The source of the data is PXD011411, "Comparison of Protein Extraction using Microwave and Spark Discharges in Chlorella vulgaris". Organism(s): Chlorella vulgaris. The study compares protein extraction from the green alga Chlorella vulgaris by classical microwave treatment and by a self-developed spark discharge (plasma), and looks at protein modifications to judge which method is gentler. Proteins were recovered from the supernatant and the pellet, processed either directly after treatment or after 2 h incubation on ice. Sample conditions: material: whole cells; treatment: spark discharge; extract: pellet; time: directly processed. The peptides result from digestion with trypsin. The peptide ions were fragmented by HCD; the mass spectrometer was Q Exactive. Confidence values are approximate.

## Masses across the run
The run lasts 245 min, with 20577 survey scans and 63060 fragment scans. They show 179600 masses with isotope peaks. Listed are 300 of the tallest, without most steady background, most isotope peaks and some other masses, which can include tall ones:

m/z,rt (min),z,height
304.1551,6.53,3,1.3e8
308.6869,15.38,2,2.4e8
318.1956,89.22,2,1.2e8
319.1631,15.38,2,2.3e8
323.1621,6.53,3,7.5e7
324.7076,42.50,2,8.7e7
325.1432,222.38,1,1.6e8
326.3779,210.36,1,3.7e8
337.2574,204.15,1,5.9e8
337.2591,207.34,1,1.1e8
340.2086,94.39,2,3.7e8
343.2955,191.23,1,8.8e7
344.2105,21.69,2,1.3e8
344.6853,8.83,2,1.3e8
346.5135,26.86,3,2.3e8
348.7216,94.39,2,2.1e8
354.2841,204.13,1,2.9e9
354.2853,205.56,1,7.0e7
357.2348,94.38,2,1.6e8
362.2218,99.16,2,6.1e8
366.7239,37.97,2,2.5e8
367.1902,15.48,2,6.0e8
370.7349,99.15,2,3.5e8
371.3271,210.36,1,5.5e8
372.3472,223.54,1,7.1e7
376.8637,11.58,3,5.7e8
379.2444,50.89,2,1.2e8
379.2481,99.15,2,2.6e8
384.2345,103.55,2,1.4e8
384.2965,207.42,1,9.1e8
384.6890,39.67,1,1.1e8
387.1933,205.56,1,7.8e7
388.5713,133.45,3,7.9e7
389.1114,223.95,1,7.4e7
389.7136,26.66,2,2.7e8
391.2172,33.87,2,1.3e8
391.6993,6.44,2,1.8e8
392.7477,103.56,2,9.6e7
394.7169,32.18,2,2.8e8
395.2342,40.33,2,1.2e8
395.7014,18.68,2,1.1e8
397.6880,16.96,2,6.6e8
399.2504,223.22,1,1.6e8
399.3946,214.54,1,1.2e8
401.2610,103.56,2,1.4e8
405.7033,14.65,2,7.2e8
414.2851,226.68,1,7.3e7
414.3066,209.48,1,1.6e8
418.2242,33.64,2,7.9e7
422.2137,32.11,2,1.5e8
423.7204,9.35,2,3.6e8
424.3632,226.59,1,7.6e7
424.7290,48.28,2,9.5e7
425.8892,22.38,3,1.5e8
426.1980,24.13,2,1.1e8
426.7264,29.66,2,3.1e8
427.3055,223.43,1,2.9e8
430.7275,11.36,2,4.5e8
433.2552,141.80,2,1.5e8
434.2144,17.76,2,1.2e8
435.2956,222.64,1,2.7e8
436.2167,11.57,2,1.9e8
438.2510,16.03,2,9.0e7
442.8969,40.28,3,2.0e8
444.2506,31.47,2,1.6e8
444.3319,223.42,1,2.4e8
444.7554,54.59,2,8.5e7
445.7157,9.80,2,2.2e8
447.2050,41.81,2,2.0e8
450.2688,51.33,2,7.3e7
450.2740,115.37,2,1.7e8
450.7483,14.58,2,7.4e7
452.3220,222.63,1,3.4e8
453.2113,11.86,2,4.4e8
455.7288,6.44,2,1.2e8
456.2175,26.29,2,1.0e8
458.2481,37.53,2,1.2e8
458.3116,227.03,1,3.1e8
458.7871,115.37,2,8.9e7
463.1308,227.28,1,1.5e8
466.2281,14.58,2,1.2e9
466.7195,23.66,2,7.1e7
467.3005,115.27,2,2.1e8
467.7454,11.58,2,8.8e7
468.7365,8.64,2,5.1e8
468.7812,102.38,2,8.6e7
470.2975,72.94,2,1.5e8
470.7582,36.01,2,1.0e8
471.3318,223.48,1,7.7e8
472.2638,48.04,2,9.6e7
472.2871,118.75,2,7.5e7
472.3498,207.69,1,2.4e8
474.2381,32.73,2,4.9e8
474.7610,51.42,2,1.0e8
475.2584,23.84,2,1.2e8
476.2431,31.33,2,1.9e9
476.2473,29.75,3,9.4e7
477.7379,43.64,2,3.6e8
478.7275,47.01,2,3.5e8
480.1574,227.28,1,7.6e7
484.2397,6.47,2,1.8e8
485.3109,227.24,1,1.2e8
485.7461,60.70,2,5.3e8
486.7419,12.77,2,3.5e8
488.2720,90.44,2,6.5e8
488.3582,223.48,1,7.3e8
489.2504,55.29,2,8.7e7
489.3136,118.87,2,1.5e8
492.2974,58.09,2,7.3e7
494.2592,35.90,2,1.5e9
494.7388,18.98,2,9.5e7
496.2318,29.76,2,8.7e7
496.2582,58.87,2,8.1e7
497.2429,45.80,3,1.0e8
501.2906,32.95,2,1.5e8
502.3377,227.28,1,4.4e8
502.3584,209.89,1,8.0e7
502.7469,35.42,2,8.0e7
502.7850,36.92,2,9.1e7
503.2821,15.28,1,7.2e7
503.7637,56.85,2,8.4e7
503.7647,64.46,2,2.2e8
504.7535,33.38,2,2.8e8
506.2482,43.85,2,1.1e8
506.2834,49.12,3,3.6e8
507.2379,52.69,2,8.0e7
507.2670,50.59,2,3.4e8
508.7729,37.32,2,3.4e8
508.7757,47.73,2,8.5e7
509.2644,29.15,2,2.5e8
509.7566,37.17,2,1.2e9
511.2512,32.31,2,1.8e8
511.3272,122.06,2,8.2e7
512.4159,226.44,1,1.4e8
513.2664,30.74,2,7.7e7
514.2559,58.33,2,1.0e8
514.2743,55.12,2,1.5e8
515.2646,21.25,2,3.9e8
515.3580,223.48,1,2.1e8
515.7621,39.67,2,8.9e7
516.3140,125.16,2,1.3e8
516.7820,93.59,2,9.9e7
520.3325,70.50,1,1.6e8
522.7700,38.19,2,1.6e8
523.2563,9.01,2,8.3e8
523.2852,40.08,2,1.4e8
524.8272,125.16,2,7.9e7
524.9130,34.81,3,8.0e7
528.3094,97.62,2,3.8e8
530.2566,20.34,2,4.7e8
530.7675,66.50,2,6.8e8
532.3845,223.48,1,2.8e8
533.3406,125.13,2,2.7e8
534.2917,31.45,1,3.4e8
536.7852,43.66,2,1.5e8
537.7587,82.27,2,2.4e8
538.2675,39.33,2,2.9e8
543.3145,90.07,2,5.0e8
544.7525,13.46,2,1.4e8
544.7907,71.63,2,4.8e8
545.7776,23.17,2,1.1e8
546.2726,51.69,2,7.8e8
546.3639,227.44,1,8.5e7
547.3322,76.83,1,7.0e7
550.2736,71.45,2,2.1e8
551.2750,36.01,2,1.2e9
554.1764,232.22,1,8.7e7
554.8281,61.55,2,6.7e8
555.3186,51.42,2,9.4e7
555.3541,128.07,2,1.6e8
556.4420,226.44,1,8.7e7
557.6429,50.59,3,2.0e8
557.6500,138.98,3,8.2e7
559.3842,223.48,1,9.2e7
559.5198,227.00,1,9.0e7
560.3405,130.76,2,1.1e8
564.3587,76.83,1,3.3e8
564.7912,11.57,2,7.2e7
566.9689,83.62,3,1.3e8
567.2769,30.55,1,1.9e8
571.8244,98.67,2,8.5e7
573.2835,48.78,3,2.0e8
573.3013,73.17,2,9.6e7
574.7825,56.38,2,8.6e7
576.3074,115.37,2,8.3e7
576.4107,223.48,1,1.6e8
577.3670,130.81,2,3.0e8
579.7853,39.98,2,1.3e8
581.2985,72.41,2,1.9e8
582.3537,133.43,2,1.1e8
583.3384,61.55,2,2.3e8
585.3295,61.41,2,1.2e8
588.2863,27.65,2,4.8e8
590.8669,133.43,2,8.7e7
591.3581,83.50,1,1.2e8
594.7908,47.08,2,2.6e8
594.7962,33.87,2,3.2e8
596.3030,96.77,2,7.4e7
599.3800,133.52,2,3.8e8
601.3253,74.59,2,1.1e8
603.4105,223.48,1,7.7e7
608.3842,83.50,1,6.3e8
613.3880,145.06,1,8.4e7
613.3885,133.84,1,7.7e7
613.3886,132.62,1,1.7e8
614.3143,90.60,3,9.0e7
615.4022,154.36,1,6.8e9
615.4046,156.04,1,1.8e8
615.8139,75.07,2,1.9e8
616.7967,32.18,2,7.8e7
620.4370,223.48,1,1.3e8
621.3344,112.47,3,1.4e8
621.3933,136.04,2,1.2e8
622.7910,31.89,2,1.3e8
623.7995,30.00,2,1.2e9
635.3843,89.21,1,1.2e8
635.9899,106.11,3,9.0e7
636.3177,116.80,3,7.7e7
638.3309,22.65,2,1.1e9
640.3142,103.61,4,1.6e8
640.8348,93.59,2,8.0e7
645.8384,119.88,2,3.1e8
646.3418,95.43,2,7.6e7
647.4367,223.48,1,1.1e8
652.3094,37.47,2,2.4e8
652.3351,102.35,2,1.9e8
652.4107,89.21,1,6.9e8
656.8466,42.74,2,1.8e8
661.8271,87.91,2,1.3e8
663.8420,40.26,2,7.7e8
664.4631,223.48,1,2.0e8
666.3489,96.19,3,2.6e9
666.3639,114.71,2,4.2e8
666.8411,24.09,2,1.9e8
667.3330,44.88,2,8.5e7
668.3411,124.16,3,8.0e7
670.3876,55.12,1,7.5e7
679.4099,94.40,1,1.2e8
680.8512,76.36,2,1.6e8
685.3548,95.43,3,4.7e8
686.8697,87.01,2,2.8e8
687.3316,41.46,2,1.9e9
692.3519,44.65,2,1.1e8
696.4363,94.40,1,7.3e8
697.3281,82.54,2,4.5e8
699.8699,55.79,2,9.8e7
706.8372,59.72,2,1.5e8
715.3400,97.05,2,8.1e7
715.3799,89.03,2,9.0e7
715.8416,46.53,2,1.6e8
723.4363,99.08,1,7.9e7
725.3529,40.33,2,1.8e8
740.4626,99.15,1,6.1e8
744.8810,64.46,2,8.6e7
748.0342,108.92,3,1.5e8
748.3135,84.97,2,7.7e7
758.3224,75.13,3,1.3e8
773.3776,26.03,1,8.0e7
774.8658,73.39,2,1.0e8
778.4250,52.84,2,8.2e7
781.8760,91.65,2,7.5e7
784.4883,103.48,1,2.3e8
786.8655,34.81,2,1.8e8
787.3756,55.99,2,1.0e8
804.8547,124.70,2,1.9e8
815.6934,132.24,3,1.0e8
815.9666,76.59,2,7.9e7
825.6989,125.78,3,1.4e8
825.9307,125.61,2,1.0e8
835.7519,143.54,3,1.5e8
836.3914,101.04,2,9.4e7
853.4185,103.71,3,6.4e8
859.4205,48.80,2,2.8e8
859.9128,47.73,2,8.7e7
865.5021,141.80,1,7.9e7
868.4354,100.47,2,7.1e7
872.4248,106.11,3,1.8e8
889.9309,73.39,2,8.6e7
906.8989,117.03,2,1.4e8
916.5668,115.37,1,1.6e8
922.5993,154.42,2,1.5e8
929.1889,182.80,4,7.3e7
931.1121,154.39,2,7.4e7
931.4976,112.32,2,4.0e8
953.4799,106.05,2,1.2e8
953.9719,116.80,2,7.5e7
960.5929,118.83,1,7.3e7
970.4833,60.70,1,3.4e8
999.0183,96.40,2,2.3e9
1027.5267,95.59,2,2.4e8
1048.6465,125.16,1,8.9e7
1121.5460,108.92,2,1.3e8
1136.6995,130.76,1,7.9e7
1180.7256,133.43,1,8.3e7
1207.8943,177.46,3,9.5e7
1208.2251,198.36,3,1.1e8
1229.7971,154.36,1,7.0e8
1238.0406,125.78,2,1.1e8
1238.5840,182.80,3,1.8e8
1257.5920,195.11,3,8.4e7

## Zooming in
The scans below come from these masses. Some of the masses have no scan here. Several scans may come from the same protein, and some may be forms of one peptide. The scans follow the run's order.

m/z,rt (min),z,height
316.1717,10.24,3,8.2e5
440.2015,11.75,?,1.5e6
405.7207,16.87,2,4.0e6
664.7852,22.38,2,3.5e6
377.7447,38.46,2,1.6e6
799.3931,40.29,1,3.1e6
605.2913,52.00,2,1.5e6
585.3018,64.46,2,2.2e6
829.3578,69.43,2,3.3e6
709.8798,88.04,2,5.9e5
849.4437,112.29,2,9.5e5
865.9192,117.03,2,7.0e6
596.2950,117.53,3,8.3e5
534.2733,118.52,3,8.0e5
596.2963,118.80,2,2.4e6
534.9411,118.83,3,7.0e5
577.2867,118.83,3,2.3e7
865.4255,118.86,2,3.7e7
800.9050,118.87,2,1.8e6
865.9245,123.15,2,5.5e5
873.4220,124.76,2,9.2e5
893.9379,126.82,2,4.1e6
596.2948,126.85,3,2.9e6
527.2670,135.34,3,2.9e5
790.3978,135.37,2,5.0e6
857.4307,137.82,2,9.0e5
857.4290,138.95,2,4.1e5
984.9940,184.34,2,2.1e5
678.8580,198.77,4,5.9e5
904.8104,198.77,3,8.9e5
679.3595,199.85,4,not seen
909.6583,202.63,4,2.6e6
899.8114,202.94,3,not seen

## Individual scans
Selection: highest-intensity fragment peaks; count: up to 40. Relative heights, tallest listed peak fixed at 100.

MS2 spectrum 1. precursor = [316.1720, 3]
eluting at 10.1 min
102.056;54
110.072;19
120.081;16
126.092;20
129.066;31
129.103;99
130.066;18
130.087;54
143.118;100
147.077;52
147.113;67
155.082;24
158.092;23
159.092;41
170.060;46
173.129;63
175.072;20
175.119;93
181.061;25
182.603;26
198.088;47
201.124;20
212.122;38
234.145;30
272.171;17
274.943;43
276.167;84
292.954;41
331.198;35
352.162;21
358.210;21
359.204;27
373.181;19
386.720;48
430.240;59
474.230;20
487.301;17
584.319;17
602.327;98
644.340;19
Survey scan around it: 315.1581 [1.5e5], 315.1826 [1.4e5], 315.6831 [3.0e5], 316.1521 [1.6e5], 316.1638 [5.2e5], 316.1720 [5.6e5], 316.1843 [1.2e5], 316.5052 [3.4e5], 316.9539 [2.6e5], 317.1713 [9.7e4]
Ranked matches:
1. SSGIDRPSK (high, 90%)
Ion assignments:
- 129.103: y1-H2O
- 602.327: y5
- 147.113: y1
- 430.240: y8^2+
- 130.087: y1-NH3
- 147.077: a2
- 386.720: y7^2+
- 331.198: y3
- 234.145: y2
- 358.210: y6^2+
- 175.072: b2
- 584.319: y5-H2O
- 487.301: y4

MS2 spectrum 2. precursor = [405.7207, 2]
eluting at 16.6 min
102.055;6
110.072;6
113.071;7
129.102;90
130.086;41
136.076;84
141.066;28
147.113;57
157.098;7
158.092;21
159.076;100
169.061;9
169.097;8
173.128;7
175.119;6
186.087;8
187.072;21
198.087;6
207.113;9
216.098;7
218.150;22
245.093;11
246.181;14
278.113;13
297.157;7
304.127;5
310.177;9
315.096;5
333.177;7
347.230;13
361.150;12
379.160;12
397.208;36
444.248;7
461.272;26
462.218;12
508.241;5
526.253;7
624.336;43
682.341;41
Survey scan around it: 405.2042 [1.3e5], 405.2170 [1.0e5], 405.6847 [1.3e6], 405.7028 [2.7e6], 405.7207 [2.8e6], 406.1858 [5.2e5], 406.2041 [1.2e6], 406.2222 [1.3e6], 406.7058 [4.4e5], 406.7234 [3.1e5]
Ranked matches:
1. KGVESYK (very high, 99%)
Ion assignments:
- 129.102: y1-H2O
- 136.076: imm(Y)
- 147.113: y1
- 682.341: y6
- 130.086: y1-NH3
- 397.208: y3
- 310.177: y2
- 169.097: b2-NH3
- 526.253: y4
- 102.055: imm(E)
- 508.241: y4-H2O

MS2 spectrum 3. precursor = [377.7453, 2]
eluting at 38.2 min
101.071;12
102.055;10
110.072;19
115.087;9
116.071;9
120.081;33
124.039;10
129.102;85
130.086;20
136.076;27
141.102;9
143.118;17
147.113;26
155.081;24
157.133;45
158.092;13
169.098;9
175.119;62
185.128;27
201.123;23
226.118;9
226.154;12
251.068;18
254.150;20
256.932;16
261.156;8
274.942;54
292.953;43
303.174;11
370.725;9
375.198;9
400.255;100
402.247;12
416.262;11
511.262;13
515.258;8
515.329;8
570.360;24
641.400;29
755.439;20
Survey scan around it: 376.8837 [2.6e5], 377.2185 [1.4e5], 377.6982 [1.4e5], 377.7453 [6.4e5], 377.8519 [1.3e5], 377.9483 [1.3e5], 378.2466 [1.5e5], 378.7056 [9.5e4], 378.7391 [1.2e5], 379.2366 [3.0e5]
Ranked matches:
1. LAAVPGVK (very high, 99%)
Ion assignments:
- 400.255: y4
- 129.102: y1-H2O
- 157.133: a2
- 641.400: y7
- 185.128: b2
- 147.113: y1
- 570.360: y6
- 130.086: y1-NH3
- 254.150: int VPG

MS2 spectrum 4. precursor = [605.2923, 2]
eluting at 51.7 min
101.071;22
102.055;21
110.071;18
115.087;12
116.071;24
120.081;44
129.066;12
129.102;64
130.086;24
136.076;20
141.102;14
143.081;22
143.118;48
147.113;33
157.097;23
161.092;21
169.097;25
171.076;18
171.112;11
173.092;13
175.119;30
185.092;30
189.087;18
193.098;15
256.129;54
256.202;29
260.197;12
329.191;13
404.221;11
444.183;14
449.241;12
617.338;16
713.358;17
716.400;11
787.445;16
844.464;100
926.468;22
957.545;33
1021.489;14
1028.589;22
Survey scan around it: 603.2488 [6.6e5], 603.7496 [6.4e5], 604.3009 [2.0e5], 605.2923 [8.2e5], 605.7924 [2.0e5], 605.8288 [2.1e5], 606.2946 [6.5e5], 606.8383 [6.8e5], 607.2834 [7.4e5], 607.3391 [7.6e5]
Ranked matches:
1. STDDFNAAQLK (high, 90%)
Ion assignments:
- 129.102: y1-H2O
- 120.081: imm(F)
- 147.113: y1
- 130.086: y1-NH3
- 101.071: imm(Q)
- 161.092: a2
- 189.087: b2
- 171.076: b2-H2O
- 1021.489: y9
- 260.197: y2

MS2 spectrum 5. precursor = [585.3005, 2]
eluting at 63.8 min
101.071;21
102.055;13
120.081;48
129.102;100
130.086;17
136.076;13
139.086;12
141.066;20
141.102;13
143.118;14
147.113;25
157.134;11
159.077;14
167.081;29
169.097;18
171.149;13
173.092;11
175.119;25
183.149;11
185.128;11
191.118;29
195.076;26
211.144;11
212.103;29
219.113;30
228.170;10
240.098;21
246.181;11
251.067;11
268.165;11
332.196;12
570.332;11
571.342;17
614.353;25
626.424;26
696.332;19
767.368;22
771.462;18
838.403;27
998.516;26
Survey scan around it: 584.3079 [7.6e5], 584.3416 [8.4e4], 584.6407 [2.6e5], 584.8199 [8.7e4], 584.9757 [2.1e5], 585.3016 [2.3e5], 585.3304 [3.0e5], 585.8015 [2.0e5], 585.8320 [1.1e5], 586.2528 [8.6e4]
Ranked matches:
1. AFLAATAEGYR (very high, 99%)
Ion assignments:
- 120.081: imm(F)
- 219.113: b2
- 191.118: a2
- 838.403: y8
- 175.119: y1
- 767.368: y7
- 696.332: y6
- 136.076: imm(Y)
- 102.055: imm(E)
- 332.196: b3

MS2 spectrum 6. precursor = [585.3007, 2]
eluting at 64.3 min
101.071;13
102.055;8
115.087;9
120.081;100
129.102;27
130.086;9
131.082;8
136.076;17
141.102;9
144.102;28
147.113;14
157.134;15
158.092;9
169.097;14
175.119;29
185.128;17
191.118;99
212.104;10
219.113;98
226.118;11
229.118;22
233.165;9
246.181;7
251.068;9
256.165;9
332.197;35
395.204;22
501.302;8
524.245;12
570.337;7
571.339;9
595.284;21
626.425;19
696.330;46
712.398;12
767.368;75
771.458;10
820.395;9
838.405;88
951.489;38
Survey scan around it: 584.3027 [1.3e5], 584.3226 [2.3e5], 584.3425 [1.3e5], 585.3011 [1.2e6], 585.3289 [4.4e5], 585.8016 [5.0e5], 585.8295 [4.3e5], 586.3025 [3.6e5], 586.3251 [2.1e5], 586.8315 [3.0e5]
Same precursor as scan 5. Recurring here: scan 5's b2, b3, y1, y6, y7 and y8.
Ranked matches:
1. AFLAATAEGYR (very high, 99%)
Ion assignments:
- 120.081: imm(F)
- 191.118: a2
- 219.113: b2
- 838.405: y8
- 767.368: y7
- 696.330: y6
- 951.489: y9
- 332.197: b3
- 175.119: y1
- 395.204: y3
- 595.284: y5
- 185.128: int LA
- 136.076: imm(Y)
- 157.134: int LA-CO
- 524.245: y4
- 256.165: int LAA
- 158.092: y1-NH3
- 820.395: y8-H2O
- 102.055: imm(E)

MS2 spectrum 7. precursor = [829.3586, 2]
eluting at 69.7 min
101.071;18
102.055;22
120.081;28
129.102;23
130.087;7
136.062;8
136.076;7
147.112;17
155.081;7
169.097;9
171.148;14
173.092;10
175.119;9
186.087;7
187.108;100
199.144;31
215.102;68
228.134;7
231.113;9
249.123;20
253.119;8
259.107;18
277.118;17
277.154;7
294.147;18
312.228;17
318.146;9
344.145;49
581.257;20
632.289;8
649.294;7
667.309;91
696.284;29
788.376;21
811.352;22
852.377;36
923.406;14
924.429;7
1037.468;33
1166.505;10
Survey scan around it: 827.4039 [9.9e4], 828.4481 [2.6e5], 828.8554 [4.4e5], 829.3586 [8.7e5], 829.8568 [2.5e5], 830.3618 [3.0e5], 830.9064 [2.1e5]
Ranked matches:
1. DVEFENAGVDSAEM[Oxidation]K as its M+1 isotope (very high, 99%)
Ion assignments:
- 187.108: a2
- 215.102: b2
- 344.145: b3
- 852.377: y8
- 1037.468: y10
- 696.284: y6
- 120.081: imm(F)
- 129.102: y1-H2O
- 102.055: imm(E)
- 788.376: y8-CH4SO
- 581.257: y5
- 294.147: y2
- 147.112: y1
- 277.118: y2-NH3
- 923.406: y9
- 1166.505: y11
- 632.289: y6-CH4SO
- 186.087: int NA
- 130.087: y1-NH3
- 228.134: int AGV

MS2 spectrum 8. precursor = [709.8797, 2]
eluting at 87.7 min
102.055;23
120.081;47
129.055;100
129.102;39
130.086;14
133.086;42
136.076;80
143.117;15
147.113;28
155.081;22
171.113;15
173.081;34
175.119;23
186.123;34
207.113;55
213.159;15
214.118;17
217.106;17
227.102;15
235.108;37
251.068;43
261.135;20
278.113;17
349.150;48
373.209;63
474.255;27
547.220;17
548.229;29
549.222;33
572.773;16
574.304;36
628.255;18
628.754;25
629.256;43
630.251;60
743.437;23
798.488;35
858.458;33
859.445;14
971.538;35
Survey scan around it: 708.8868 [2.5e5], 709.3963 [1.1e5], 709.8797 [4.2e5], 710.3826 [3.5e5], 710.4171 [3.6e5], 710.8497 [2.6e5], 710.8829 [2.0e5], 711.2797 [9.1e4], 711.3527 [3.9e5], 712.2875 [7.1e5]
Ranked matches:
1. AYNVIDGIVTPEK (very high, 99%)
Ion assignments:
- 136.076: imm(Y)
- 373.209: y3
- 207.113: a2
- 349.150: b3
- 129.102: y1-H2O
- 235.108: b2
- 971.538: y9
- 858.458: y8
- 147.113: y1
- 474.255: y4
- 743.437: y7
- 102.055: imm(E)
- 130.086: y1-NH3

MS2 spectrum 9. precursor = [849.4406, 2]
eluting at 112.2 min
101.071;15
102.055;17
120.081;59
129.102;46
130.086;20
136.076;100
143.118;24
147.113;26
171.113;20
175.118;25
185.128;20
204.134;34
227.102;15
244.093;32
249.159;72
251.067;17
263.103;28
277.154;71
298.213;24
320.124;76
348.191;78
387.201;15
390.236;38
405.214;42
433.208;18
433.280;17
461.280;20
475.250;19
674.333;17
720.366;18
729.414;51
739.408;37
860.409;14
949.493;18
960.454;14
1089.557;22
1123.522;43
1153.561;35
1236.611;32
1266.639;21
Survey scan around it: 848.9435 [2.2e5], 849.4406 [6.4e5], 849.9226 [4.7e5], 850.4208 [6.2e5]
Ranked matches:
1. YLALIYQDELADAAK as its M+1 isotope (very high, 99%)
Ion assignments:
- 136.076: imm(Y)
- 348.191: b3
- 249.159: a2
- 277.154: b2
- 129.102: y1-H2O
- 1123.522: y10
- 405.214: int IYQ
- 390.236: int LIY
- 1236.611: y11
- 147.113: y1
- 298.213: int LAL
- 461.280: b4
- 130.086: y1-NH3
- 475.250: y5
- 433.280: a4
- 102.055: imm(E)
- 101.071: imm(Q)
- 960.454: y9

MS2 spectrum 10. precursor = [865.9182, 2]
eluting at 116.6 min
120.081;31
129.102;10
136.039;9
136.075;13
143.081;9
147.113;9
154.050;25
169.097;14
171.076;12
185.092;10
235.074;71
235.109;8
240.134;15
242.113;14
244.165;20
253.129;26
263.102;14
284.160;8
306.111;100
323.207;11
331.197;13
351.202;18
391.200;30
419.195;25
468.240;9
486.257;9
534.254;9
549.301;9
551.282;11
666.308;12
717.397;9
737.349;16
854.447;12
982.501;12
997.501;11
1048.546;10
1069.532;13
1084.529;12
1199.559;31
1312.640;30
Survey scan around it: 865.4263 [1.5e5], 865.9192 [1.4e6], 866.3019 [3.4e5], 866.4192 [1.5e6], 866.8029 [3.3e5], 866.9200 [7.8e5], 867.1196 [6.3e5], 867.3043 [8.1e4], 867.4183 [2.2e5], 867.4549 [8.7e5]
Ranked matches:
1. SM[Oxidation]AILN[Deamidated]SFIADQFEK (very high, 99%)
Ion assignments:
- 306.111: b3
- 235.074: b2
- 120.081: imm(F)
- 1199.559: y10
- 1312.640: y11
- 391.200: a4
- 419.195: b4
- 737.349: y6
- 242.113: b3-CH4SO
- 171.076: b2-CH4SO
- 1084.529: y9
- 666.308: y5
- 551.282: y4
- 997.501: y8
- 129.102: y1-H2O
- 147.113: y1
- 534.254: y4-NH3
- 235.109: int SF

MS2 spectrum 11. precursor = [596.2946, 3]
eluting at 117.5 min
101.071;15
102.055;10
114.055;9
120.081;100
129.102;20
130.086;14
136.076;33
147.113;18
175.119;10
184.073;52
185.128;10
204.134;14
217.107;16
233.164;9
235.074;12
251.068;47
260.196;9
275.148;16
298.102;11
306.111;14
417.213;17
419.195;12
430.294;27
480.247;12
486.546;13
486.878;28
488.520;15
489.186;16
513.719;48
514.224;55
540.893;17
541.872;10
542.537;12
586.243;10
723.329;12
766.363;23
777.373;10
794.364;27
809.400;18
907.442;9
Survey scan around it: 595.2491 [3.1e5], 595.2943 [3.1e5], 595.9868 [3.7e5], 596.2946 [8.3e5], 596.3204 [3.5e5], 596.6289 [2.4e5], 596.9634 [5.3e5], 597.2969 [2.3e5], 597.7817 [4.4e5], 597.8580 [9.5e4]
Relative to scan 10, this peptide measures about 56.04 Da heavier. The peaks in common include scan 10's b2, b3, b4 and y1.
Ranked matches:
1. SM[Oxidation]AILNSFIADQFE[Carbamidomethyl]K (moderate, 70%)
Ion assignments:
- 120.081: imm(F)
- 794.364: y6
- 129.102: y1-H2O
- 147.113: y1
- 101.071: imm(Q)
- 130.086: y1-NH3
- 306.111: b3
- 480.247: y3
- 235.074: b2
- 723.329: y5
- 419.195: b4
- 907.442: y7

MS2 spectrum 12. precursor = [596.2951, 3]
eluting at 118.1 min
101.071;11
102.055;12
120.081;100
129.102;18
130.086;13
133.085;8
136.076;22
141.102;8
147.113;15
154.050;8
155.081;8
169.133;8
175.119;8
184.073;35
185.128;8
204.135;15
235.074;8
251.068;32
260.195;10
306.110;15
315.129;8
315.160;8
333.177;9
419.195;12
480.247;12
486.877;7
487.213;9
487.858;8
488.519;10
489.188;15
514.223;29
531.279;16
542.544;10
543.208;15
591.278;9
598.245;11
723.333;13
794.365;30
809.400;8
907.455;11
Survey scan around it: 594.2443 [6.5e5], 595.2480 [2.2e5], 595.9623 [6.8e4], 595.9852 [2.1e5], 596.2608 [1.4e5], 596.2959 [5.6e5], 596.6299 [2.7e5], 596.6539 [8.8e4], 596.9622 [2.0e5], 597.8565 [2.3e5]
Against scan 10, the neutral mass is about 56.04 Da heavier. Shared peaks include scan 10's b2, b3, b4 and y1.
Ranked matches:
1. SM[Oxidation]AILNSFIADQFE[Carbamidomethyl]K (moderate, 75%)
Ion assignments:
- 120.081: imm(F)
- 794.365: y6
- 129.102: y1-H2O
- 147.113: y1
- 306.110: b3
- 130.086: y1-NH3
- 723.333: y5
- 419.195: b4
- 480.247: y3
- 101.071: imm(Q)
- 907.455: y7
- 333.177: y2
- 591.278: y4-NH3
- 235.074: b2
- 315.129: int ADQ
- 185.128: int AI

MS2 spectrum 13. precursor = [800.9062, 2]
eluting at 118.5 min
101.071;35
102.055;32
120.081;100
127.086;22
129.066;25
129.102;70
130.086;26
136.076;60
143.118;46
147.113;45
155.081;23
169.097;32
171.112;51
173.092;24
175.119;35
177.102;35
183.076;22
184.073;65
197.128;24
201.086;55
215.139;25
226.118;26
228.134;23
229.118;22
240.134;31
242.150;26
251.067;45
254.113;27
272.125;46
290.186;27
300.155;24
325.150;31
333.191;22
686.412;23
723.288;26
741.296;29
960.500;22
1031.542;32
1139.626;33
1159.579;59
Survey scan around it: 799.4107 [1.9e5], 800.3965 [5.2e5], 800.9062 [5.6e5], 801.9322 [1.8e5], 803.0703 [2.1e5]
Ranked matches:
1. EAAAVDEAVDAVEALK (high, 90%)
Ion assignments:
- 129.102: y1-H2O
- 1159.579: y11
- 201.086: b2
- 272.125: b3
- 147.113: y1
- 102.055: a1
- 325.150: b4-H2O
- 254.113: b3-H2O
- 130.086: y1-NH3
- 242.150: int AAV
- 173.092: a2
- 300.155: int EAV
- 183.076: b2-H2O

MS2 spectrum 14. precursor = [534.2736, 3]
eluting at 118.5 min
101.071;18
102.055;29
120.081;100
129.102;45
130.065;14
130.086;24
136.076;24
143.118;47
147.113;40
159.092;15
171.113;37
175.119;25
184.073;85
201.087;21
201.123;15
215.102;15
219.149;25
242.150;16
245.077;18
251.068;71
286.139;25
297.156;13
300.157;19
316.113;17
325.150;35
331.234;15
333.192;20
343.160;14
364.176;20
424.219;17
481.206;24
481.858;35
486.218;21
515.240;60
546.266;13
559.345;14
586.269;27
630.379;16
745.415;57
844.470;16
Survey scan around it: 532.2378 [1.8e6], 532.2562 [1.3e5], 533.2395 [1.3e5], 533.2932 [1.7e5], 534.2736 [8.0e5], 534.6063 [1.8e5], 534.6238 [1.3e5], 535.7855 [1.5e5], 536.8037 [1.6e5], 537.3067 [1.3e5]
Ranked matches:
1. EAAAVDEAVDAVEALK (very high, 99%)
Ion assignments:
- 745.415: y7
- 129.102: y1-H2O
- 147.113: y1
- 325.150: b4-H2O
- 102.055: a1
- 286.139: int AVD
- 130.086: y1-NH3
- 201.087: b2
- 300.157: int EAV
- 424.219: b5-H2O
- 316.113: int DEA
- 630.379: y6
- 242.150: int AAV
- 844.470: y8
- 331.234: y3
- 559.345: y5
- 343.160: b4

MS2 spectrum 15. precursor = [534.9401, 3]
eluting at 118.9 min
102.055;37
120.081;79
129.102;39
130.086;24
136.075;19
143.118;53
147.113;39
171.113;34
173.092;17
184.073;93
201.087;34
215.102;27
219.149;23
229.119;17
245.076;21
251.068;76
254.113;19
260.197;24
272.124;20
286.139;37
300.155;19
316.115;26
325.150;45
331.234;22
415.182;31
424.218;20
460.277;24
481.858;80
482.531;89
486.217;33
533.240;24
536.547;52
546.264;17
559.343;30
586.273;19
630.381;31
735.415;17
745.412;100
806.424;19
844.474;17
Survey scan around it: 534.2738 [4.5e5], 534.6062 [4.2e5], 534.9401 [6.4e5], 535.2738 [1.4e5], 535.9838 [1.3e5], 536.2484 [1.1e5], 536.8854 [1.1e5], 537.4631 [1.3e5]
Ranked matches:
1. EAAAVDEAVDAVEALK as its M+2 isotope (very high, 99%)
Ion assignments:
- 745.412: y7
- 325.150: b4-H2O
- 129.102: y1-H2O
- 147.113: y1
- 102.055: a1
- 286.139: int AVD
- 201.087: b2
- 630.381: y6
- 415.182: int AVDE
- 559.343: y5
- 316.115: int DEA
- 260.197: y2
- 130.086: y1-NH3
- 460.277: y4
- 331.234: y3
- 272.124: b3
- 424.218: b5-H2O
- 300.155: int EAV
- 254.113: b3-H2O
- 844.474: y8
- 173.092: a2

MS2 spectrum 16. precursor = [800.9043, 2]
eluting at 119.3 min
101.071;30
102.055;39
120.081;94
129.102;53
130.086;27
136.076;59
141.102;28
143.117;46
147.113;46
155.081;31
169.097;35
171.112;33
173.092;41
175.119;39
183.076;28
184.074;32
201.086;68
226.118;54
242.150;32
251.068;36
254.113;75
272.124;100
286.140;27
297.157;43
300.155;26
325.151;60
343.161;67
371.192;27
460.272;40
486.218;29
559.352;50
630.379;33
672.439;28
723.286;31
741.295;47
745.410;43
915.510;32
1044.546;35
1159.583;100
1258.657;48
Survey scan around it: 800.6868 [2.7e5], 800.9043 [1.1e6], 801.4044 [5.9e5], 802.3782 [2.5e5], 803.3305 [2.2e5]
The same precursor as scan 13. Recurring here: that scan's b2, b3, y1 and y11.
Ranked matches:
1. EAAAVDEAVDAVEALK (very high, 99%)
Ion assignments:
- 1159.583: y11
- 272.124: b3
- 254.113: b3-H2O
- 201.086: b2
- 343.161: b4
- 325.151: b4-H2O
- 129.102: y1-H2O
- 559.352: y5
- 1258.657: y12
- 143.117: int AV-CO
- 147.113: y1
- 745.410: y7
- 173.092: a2
- 460.272: y4
- 102.055: a1
- 1044.546: y10
- 171.112: int AV
- 630.379: y6
- 242.150: int AAV
- 915.510: y9
- 183.076: b2-H2O
- 286.140: int AVD
- 371.192: int AVEA
- 130.086: y1-NH3
- 300.155: int EAV

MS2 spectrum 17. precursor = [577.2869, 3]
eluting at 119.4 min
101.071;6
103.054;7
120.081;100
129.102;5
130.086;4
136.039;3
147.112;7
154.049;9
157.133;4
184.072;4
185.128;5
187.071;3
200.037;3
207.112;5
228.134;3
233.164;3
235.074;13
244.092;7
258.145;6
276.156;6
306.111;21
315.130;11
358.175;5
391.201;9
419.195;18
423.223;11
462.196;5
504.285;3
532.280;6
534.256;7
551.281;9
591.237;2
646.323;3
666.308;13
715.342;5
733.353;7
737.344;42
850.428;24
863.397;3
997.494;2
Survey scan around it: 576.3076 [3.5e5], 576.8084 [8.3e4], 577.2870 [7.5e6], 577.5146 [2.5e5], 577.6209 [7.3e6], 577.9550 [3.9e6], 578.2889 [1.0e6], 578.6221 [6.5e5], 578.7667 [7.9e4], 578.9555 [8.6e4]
Relative to scan 10, this peptide measures about 0.98 Da lighter. The peaks in common include that scan's b2, b3, b4, y1, y4, y5, y6 and y8.
Ranked matches:
1. SM[Oxidation]AILNSFIADQFEK (very high, 99%)
Ion assignments:
- 120.081: imm(F)
- 737.344: y6
- 850.428: y7
- 306.111: b3
- 419.195: b4
- 666.308: y5
- 235.074: b2
- 423.223: y3
- 315.130: int ADQ
- 391.201: a4
- 551.281: y4
- 534.256: y4-NH3
- 147.112: y1
- 733.353: b7
- 244.092: int DQ
- 532.280: b5
- 101.071: imm(Q)
- 258.145: y2-H2O
- 276.156: y2
- 129.102: y1-H2O
- 185.128: int AI
- 715.342: b7-H2O
- 462.196: int ADQF
- 157.133: int AI-CO
- 130.086: y1-NH3
- 646.323: b6
- 187.071: int AD
- 504.285: a5
- 228.134: int LN
- 863.397: b8-NH3
- 997.494: y8

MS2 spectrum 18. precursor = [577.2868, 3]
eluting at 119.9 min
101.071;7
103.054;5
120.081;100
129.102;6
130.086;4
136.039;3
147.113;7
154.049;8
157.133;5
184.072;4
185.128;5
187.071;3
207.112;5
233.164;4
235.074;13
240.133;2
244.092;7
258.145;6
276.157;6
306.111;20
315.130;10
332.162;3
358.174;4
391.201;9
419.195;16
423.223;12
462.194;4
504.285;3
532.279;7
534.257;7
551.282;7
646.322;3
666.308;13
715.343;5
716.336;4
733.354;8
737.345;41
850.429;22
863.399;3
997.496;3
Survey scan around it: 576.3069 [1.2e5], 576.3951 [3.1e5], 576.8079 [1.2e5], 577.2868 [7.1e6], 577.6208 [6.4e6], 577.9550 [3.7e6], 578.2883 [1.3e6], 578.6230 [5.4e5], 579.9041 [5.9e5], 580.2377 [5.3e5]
Same precursor as scan 17. Recurring here: that scan's y1, y2, y3, y4, y5, y6, y7 and y8.
Ranked matches:
1. SM[Oxidation]AILNSFIADQFEK (very high, 99%)
Ion assignments:
- 120.081: imm(F)
- 737.345: y6
- 850.429: y7
- 306.111: b3
- 419.195: b4
- 235.074: b2
- 666.308: y5
- 423.223: y3
- 315.130: int ADQ
- 391.201: a4
- 733.354: b7
- 244.092: int DQ
- 147.113: y1
- 101.071: imm(Q)
- 551.282: y4
- 534.257: y4-NH3
- 532.279: b5
- 129.102: y1-H2O
- 258.145: y2-H2O
- 276.157: y2
- 157.133: int AI-CO
- 185.128: int AI
- 715.343: b7-H2O
- 462.194: int ADQF
- 130.086: y1-NH3
- 187.071: int AD
- 646.322: b6
- 997.496: y8
- 863.399: b8-NH3
- 332.162: int M[Oxidation]AI
- 504.285: a5

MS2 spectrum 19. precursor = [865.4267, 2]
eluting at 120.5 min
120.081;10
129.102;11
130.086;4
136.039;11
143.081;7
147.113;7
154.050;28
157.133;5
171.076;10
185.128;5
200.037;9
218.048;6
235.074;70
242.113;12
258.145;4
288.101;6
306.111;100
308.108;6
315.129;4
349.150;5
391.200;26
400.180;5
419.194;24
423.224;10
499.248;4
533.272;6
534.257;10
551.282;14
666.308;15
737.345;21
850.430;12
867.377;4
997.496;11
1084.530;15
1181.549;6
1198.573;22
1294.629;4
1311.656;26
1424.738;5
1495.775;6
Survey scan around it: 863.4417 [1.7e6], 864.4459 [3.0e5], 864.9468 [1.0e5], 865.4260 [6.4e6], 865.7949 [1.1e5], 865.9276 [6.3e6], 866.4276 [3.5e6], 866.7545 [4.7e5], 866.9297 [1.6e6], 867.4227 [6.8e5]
The same neutral mass as scan 17, at another charge. The peaks in common include that scan's b4, y1, y3, y4, y5, y6, y7 and y8.
Ranked matches:
1. SM[Oxidation]AILNSFIADQFEK (very high, 99%)
Ion assignments:
- 306.111: b3
- 235.074: b2
- 1311.656: y11
- 391.200: a4
- 419.194: b4
- 1198.573: y10
- 737.345: y6
- 1084.530: y9
- 666.308: y5
- 551.282: y4
- 850.430: y7
- 242.113: b3-CH4SO
- 129.102: y1-H2O
- 997.496: y8
- 534.257: y4-NH3
- 171.076: b2-CH4SO
- 423.224: y3
- 120.081: imm(F)
- 147.113: y1
- 1495.775: y13
- 533.272: y4-H2O
- 288.101: b3-H2O
- 1181.549: y10-NH3
- 349.150: int NSF
- 157.133: int AI-CO
- 185.128: int AI
- 1424.738: y12
- 130.086: y1-NH3
- 1294.629: y11-NH3
- 315.129: int ADQ
- 499.248: y8^2+
- 258.145: y2-H2O

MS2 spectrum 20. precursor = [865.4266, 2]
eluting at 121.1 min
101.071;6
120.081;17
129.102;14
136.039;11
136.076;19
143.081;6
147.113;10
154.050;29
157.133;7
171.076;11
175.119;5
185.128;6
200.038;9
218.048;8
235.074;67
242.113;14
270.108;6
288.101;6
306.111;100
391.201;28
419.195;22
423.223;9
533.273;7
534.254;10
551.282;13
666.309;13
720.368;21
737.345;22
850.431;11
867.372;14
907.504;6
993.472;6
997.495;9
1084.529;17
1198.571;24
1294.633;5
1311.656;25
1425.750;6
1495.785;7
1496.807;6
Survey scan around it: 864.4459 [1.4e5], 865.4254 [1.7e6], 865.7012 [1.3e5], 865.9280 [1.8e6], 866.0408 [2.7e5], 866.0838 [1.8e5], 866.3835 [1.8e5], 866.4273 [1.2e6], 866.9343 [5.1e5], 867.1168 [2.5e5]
The same neutral mass as scan 18, at another charge. Recurring here: scan 18's b4, y1, y3, y4, y5, y6, y7 and y8.
Ranked matches:
1. SM[Oxidation]AILNSFIADQFEK (very high, 99%)
Ion assignments:
- 306.111: b3
- 235.074: b2
- 391.201: a4
- 1311.656: y11
- 1198.571: y10
- 737.345: y6
- 419.195: b4
- 120.081: imm(F)
- 1084.529: y9
- 129.102: y1-H2O
- 242.113: b3-CH4SO
- 551.282: y4
- 666.309: y5
- 850.431: y7
- 171.076: b2-CH4SO
- 147.113: y1
- 534.254: y4-NH3
- 423.223: y3
- 997.495: y8
- 533.273: y4-H2O
- 157.133: int AI-CO
- 1495.785: y13
- 288.101: b3-H2O
- 185.128: int AI
- 101.071: imm(Q)
- 1294.633: y11-NH3

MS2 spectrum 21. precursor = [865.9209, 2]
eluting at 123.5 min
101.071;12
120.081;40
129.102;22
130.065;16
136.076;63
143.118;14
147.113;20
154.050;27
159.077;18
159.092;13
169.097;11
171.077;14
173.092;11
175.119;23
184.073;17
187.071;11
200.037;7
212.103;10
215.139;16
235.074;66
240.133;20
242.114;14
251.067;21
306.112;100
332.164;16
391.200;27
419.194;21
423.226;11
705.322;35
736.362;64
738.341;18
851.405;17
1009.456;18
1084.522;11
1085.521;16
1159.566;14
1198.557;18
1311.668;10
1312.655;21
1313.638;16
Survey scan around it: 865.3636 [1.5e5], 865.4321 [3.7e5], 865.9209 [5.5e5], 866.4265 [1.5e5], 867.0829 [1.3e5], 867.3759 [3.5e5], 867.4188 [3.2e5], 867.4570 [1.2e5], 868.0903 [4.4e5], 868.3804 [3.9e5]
The same precursor as scan 10, but 7 min later. A modification may sit on another residue here, which would move the fragments between the two sites. The peaks in common include that scan's b2, b3, b4, y1 and y11.
Ranked matches:
1. SM[Oxidation]AILNSFIADQ[Deamidated]FEK (high, 90%)
Ion assignments:
- 306.112: b3
- 235.074: b2
- 120.081: imm(F)
- 391.200: a4
- 129.102: y1-H2O
- 1312.655: y11
- 419.194: b4
- 147.113: y1
- 738.341: y6
- 851.405: y7
- 332.164: int M[Oxidation]AI
- 1085.521: y9
- 171.077: b2-CH4SO
- 242.114: b3-CH4SO
- 423.226: y3

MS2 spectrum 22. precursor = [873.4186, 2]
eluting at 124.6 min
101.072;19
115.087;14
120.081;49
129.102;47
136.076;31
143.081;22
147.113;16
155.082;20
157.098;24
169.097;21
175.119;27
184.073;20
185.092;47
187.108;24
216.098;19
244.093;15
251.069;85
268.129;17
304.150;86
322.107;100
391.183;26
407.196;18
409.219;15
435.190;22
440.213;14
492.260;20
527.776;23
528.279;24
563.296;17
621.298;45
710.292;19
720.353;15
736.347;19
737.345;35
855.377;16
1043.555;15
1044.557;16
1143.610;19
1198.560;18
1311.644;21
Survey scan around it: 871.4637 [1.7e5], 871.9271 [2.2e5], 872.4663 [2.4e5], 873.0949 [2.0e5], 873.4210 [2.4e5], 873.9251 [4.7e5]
Ranked matches:
1. SM[Dioxidation]AILNSFIADQFEK (low, 40%)
Ion assignments:
- 322.107: b3
- 251.069: b2
- 120.081: imm(F)
- 129.102: y1-H2O
- 737.345: y6
- 435.190: b4
- 1311.644: y11
- 101.072: imm(Q)
- 407.196: a4
- 1198.560: y10
- 147.113: y1

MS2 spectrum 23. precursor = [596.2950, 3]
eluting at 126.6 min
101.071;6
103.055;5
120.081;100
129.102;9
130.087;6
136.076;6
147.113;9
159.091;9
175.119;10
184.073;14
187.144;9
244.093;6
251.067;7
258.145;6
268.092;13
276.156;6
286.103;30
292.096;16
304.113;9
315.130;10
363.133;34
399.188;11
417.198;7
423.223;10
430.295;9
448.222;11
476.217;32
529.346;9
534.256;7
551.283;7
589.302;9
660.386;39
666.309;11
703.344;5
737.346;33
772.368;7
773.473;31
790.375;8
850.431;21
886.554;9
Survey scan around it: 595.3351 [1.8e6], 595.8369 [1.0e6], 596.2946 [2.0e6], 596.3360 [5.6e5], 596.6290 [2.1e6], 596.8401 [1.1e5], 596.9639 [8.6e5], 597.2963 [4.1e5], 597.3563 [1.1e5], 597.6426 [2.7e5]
Relative to scan 17, the neutral mass is about 57.02 Da heavier. Shared peaks include that scan's y1, y2, y3, y4, y5, y6 and y7. Moved by the same mass: scan 17's b2 to 292.096, b3 to 363.133, b4 to 476.217, b5 to 589.302, b6 to 703.344.
Ranked matches:
1. [Carbamidomethyl]-SM[Oxidation]AILNSFIADQFEK (high, 90%)
Ion assignments:
- 120.081: imm(F)
- 363.133: b3
- 737.346: y6
- 476.217: b4
- 850.431: y7
- 292.096: b2
- 448.222: a4
- 666.309: y5
- 315.130: int ADQ
- 423.223: y3
- 129.102: y1-H2O
- 589.302: b5
- 147.113: y1
- 790.375: b7
- 551.283: y4
- 772.368: b7-H2O
- 534.256: y4-NH3
- 258.145: y2-H2O
- 101.071: imm(Q)
- 244.093: int DQ
- 130.087: y1-NH3
- 276.156: y2
- 703.344: b6

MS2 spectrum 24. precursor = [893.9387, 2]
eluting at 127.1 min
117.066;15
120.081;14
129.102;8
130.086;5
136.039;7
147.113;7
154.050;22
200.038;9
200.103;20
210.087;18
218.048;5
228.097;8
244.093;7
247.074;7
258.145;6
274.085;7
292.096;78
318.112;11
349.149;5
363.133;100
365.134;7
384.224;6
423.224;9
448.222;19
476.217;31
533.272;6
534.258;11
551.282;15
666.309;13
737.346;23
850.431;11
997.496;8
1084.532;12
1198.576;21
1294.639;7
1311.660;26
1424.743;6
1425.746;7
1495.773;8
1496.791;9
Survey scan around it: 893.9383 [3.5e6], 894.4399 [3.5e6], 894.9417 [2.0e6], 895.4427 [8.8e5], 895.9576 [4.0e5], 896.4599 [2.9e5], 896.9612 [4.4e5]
The same neutral mass as scan 23, in a different charge state and at about the same time. Recurring here: scan 23's b3, b4, y1, y3, y4, y5, y6 and y7.
Ranked matches:
1. [Carbamidomethyl]-SM[Oxidation]AILNSFIADQFEK (high, 90%)
Ion assignments:
- 363.133: b3
- 292.096: b2
- 476.217: b4
- 1311.660: y11
- 737.346: y6
- 1198.576: y10
- 448.222: a4
- 117.066: a1
- 551.282: y4
- 120.081: imm(F)
- 666.309: y5
- 1084.532: y9
- 534.258: y4-NH3
- 850.431: y7
- 423.224: y3
- 1495.773: y13
- 997.496: y8
- 228.097: b2-CH4SO
- 129.102: y1-H2O
- 147.113: y1
- 244.093: int DQ
- 274.085: b2-H2O
- 1294.639: y11-NH3
- 1425.746: y12 13C
- 258.145: y2-H2O
- 1424.743: y12
- 533.272: y4-H2O
- 130.086: y1-NH3
- 349.149: int NSF

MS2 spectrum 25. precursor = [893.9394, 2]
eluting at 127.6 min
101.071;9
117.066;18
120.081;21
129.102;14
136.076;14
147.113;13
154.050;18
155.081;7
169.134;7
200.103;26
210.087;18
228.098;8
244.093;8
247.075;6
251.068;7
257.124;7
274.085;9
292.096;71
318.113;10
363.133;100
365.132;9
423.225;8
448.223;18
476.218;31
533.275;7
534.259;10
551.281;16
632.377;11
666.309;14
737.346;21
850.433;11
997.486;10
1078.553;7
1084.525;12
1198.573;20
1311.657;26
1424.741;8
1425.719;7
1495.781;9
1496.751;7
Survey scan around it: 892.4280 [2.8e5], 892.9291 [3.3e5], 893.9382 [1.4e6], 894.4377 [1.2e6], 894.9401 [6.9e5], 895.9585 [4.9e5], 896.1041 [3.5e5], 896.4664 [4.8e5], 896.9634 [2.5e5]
Same neutral mass as scan 23, at another charge. Recurring here: that scan's b3, b4, y1, y3, y4, y5, y6 and y7.
Ranked matches:
1. [Carbamidomethyl]-SM[Oxidation]AILNSFIADQFEK (high, 90%)
Ion assignments:
- 363.133: b3
- 292.096: b2
- 476.218: b4
- 1311.657: y11
- 120.081: imm(F)
- 737.346: y6
- 1198.573: y10
- 448.223: a4
- 117.066: a1
- 551.281: y4
- 129.102: y1-H2O
- 666.309: y5
- 147.113: y1
- 1084.525: y9
- 850.433: y7
- 534.259: y4-NH3
- 101.071: imm(Q)
- 274.085: b2-H2O
- 1495.781: y13
- 244.093: int DQ
- 1424.741: y12
- 423.225: y3
- 228.098: b2-CH4SO
- 533.275: y4-H2O

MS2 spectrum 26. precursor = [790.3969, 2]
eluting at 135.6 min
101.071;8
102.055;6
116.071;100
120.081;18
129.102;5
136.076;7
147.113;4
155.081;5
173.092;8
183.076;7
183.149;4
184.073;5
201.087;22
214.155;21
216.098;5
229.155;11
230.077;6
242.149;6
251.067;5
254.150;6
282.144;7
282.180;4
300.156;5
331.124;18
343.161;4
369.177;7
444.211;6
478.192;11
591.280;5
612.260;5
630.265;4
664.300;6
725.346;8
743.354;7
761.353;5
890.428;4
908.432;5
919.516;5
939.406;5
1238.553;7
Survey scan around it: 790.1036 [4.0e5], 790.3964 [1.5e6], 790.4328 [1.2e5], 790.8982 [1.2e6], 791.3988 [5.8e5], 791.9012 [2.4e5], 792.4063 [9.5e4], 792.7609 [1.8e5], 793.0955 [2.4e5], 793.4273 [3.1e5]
Ranked matches:
1. EAVSSSSLFTNDLLP (very high, 98%)
Ion assignments:
- 116.071: y1
- 201.087: b2
- 120.081: imm(F)
- 331.124: int TND
- 229.155: y2
- 478.192: int FTND
- 173.092: a2
- 369.177: b4-H2O
- 743.354: b8-H2O
- 1238.553: b12
- 183.076: b2-H2O
- 282.144: b3-H2O
- 102.055: a1
- 230.077: int ND
- 444.211: int TNDL
- 300.156: b3
- 908.432: b9
- 216.098: int TN
- 343.161: int NDL
- 890.428: b9-H2O

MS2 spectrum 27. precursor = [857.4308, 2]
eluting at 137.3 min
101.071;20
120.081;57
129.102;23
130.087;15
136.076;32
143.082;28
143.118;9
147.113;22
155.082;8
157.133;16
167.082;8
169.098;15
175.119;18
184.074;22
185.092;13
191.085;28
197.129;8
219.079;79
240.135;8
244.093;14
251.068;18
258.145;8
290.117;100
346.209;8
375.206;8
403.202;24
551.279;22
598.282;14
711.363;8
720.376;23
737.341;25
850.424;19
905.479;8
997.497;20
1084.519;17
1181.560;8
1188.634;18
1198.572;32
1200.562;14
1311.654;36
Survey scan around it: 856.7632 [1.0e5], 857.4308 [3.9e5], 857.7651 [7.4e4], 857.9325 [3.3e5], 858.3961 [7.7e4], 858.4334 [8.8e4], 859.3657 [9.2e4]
Against scan 18, this peptide measures about 15.99 Da lighter. Shared peaks include scan 18's y1, y4, y6, y7 and y8. Shifted by that mass: scan 18's b2 to 219.079, b3 to 290.117, b4 to 403.202.
Ranked matches:
1. SMAILNSFIADQFEK (very high, 99%)
Ion assignments:
- 290.117: b3
- 219.079: b2
- 120.081: imm(F)
- 1311.654: y11
- 1198.572: y10
- 191.085: a2
- 737.341: y6
- 403.202: b4
- 129.102: y1-H2O
- 147.113: y1
- 551.279: y4
- 101.071: imm(Q)
- 997.497: y8
- 850.424: y7
- 1084.519: y9
- 130.087: y1-NH3
- 244.093: int DQ
- 258.145: y2-H2O
- 375.206: a4
- 1181.560: y10-NH3

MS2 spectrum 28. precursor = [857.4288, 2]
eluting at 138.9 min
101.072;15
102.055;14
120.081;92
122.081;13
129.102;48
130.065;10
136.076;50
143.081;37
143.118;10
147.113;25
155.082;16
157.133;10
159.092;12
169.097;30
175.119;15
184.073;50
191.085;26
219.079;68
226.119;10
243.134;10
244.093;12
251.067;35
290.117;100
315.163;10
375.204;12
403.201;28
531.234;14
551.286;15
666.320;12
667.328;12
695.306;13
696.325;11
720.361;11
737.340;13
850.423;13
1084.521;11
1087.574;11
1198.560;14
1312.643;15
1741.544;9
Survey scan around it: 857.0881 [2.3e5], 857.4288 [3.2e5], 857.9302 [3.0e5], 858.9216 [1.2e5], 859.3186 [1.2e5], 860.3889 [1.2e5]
The same precursor as scan 27, but 2 min later. Shared peaks include scan 27's b3, b4, y1, y4, y6, y7, y9 and y10.
Ranked matches:
1. SMAILNSFIADQFEK (very high, 99%)
Ion assignments:
- 290.117: b3
- 120.081: imm(F)
- 219.079: b2
- 129.102: y1-H2O
- 403.201: b4
- 191.085: a2
- 147.113: y1
- 101.072: imm(Q)
- 551.286: y4
- 1198.560: y10
- 102.055: imm(E)
- 850.423: y7
- 737.340: y6
- 375.204: a4
- 244.093: int DQ
- 666.320: y5
- 1084.521: y9
- 315.163: int LNS

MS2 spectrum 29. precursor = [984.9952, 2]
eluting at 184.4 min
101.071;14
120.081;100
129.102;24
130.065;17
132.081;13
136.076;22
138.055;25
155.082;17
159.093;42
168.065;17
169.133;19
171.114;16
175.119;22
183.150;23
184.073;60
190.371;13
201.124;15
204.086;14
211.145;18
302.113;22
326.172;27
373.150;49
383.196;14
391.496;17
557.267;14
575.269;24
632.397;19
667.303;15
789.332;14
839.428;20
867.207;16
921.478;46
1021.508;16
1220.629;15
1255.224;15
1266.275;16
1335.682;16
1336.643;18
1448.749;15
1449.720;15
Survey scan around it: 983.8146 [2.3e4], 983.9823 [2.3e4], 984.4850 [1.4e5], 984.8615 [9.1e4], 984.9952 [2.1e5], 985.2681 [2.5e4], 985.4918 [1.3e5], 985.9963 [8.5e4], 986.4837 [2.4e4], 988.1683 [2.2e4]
Ranked matches:
1. WDAFLDWLSDSGLLTTK as its M+1 isotope (high, 90%)
Ion assignments:
- 120.081: imm(F)
- 373.150: b3
- 921.478: y9
- 159.093: imm(W)
- 129.102: y1-H2O
- 302.113: b2
- 632.397: y6
- 1335.682: y12
- 1448.749: y13
- 1220.629: y11

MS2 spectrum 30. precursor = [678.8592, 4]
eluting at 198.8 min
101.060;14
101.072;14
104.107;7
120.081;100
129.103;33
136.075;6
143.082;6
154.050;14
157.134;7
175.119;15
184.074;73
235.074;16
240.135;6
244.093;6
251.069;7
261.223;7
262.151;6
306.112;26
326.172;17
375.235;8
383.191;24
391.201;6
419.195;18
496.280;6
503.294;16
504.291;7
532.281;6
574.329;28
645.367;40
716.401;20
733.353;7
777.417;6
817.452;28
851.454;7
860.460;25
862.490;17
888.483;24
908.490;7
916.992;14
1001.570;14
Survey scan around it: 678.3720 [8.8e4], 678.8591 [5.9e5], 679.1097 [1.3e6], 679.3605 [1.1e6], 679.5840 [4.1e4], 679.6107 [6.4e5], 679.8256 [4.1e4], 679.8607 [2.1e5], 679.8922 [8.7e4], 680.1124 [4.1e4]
Relative to scan 17, the neutral mass is about 982.57 Da heavier. The peaks in common include that scan's b2, b3, b4, b5 and b7.
Ranked matches:
1. SM[Oxidation]AILNSFIADQFEKIATAAAQLSR (very high, 99%)
Ion assignments:
- 120.081: imm(F)
- 645.367: y6
- 817.452: y8
- 574.329: y5
- 306.112: b3
- 860.460: y16^2+
- 888.483: y9
- 716.401: y7
- 419.195: b4
- 503.294: y4
- 235.074: b2
- 175.119: y1
- 101.072: imm(Q)
- 916.992: y17^2+
- 1001.570: y10
- 375.235: y3
- 851.454: y16-H2O^2+
- 908.490: y17-NH3^2+
- 733.353: b7
- 262.151: y2
- 532.281: b5
- 143.082: int AA
- 244.093: int DQ
- 391.201: a4

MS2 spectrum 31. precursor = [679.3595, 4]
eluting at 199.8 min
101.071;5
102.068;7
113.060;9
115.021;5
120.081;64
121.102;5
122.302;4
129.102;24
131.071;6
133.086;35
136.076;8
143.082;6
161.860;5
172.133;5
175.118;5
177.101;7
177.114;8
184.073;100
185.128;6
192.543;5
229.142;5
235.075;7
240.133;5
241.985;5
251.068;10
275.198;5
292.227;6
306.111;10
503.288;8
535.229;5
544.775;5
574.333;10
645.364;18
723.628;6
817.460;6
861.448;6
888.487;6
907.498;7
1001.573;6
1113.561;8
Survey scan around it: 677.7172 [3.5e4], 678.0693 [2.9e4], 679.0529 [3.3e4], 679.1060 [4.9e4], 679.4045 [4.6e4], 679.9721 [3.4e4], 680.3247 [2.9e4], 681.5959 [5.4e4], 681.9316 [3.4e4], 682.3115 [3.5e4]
Ranked matches:
1. SM[Oxidation]AILNSFIADQFEKIATAAAQLSR as its M+2 isotope (high, 90%)
Ion assignments:
- 120.081: imm(F)
- 645.364: y6
- 574.333: y5
- 306.111: b3
- 503.288: y4
- 235.075: b2
- 817.460: y8
- 1001.573: y10
- 888.487: y9
- 101.071: imm(Q)
- 175.118: y1

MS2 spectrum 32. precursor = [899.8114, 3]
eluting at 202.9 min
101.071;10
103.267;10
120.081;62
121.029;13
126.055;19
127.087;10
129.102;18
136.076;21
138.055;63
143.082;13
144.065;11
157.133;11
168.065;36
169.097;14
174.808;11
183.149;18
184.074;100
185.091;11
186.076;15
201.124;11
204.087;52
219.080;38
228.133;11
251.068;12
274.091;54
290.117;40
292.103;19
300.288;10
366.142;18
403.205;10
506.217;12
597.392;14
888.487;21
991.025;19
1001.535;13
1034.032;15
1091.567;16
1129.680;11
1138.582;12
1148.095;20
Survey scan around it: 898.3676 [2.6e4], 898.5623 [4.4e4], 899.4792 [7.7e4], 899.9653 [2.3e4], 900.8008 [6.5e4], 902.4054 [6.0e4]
Ranked matches:
1. SMAILN[Deamidated]SFIADQFEKIATAAAQLSR (very low, 25%)
2. SMAILNSFIADQFEKIATAAAQLSR as its M+1 isotope (very low, 20%)
3. SMAILNSFIADQ[Deamidated]FEKIATAAAQLSR (very low, 20%)
Either deamidation, or the instrument picked a heavier isotope.
Ion assignments, taking the likeliest candidate:
- 120.081: imm(F)
- 290.117: b3
- 219.080: b2
- 888.487: y9
- 1148.095: y21^2+
- 1091.567: y20^2+
- 1034.032: y19^2+
- 1129.680: y11
- 403.205: b4
- 101.071: imm(Q)

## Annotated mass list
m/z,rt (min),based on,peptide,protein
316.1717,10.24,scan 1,SSGIDRPSK,Thiamine pyrimidine synthase (A0A9D4TK63)
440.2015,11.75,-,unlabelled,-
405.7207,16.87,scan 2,KGVESYK,Histone H2B (A0A9D4TLG0)
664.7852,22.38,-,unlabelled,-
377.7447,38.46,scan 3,LAAVPGVK,glutathione transferase (A0A9D4TK61)
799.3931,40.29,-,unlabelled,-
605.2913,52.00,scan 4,STDDFNAAQLK,AAA+ ATPase domain-containing protein (A0A9D4TLJ7)
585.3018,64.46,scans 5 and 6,AFLAATAEGYR,Thiamine pyrimidine synthase (A0A9D4TK63)
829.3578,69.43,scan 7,DVEFENAGVDSAEM[Oxidation]K as its M+1 isotope,glutathione transferase (A0A9D4TK61)
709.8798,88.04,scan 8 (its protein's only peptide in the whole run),AYNVIDGIVTPEK,ATP-dependent Clp protease proteolytic subunit (A0A9D4TI77) (rests on one peptide)
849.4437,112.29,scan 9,YLALIYQDELADAAK as its M+1 isotope,glutathione transferase (A0A9D4TK61)
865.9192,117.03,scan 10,SM[Oxidation]AILN[Deamidated]SFIADQFEK,Histone H2B (A0A9D4TLG0)
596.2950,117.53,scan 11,SM[Oxidation]AILNSFIADQFE[Carbamidomethyl]K (uncertain),"Histone H2B (A0A9D4TLG0), if the peptide is right"
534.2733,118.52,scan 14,EAAAVDEAVDAVEALK,glutathione transferase (A0A9D4TK61)
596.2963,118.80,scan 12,SM[Oxidation]AILNSFIADQFE[Carbamidomethyl]K (uncertain),"Histone H2B (A0A9D4TLG0), if the peptide is right"
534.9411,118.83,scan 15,EAAAVDEAVDAVEALK as its M+2 isotope,glutathione transferase (A0A9D4TK61)
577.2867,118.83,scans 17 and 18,SM[Oxidation]AILNSFIADQFEK,Histone H2B (A0A9D4TLG0)
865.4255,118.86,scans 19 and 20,SM[Oxidation]AILNSFIADQFEK,Histone H2B (A0A9D4TLG0)
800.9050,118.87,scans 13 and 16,EAAAVDEAVDAVEALK,glutathione transferase (A0A9D4TK61)
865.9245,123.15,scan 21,SM[Oxidation]AILNSFIADQ[Deamidated]FEK,Histone H2B (A0A9D4TLG0)
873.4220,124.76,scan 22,SM[Dioxidation]AILNSFIADQFEK (only a guess),"Histone H2B (A0A9D4TLG0), if the peptide is right"
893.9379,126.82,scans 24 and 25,[Carbamidomethyl]-SM[Oxidation]AILNSFIADQFEK,Histone H2B (A0A9D4TLG0)
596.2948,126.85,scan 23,[Carbamidomethyl]-SM[Oxidation]AILNSFIADQFEK,Histone H2B (A0A9D4TLG0)
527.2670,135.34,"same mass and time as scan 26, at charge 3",EAVSSSSLFTNDLLP,Thiamine pyrimidine synthase (A0A9D4TK63)
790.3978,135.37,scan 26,EAVSSSSLFTNDLLP,Thiamine pyrimidine synthase (A0A9D4TK63)
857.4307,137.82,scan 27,SMAILNSFIADQFEK,Histone H2B (A0A9D4TLG0)
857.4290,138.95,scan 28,SMAILNSFIADQFEK,Histone H2B (A0A9D4TLG0)
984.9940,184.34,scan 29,WDAFLDWLSDSGLLTTK as its M+1 isotope,Thiamine pyrimidine synthase (A0A9D4TK63)
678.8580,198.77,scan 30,SM[Oxidation]AILNSFIADQFEKIATAAAQLSR,Histone H2B (A0A9D4TLG0)
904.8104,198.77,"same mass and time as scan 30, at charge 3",SM[Oxidation]AILNSFIADQFEKIATAAAQLSR,Histone H2B (A0A9D4TLG0)
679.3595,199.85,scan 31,SM[Oxidation]AILNSFIADQFEKIATAAAQLSR as its M+2 isotope,Histone H2B (A0A9D4TLG0)
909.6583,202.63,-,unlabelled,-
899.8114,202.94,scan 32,SMAILN[Deamidated]SFIADQFEKIATAAAQLSR (only a guess),"Histone H2B (A0A9D4TLG0), if the peptide is right"

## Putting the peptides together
- Scans 1, 5, 6, 26 and 29: 4 peptides of Thiamine pyrimidine synthase (D9Q98_006322, A0A9D4TK63). These scans cover residues 103-111, 216-226, 284-300 and 329-343 of its 343 residues.
- Scans 2, 10, 17, 18, 19, 20, 21, 23, 24, 25, 27, 28, 30 and 31: 3 peptides of Histone H2B (D9Q98_007394, A0A9D4TLG0). These scans cover residues 31-37 and 57-81 of its 123 residues. Scans 11, 12, 22 and 32 may belong here too.
- Scans 3, 7, 9, 13, 14, 15 and 16: 4 peptides of glutathione transferase (D9Q98_006413, A0A9D4TK61). These scans cover residues 26-40, 84-99, 102-116 and 193-200 of its 218 residues.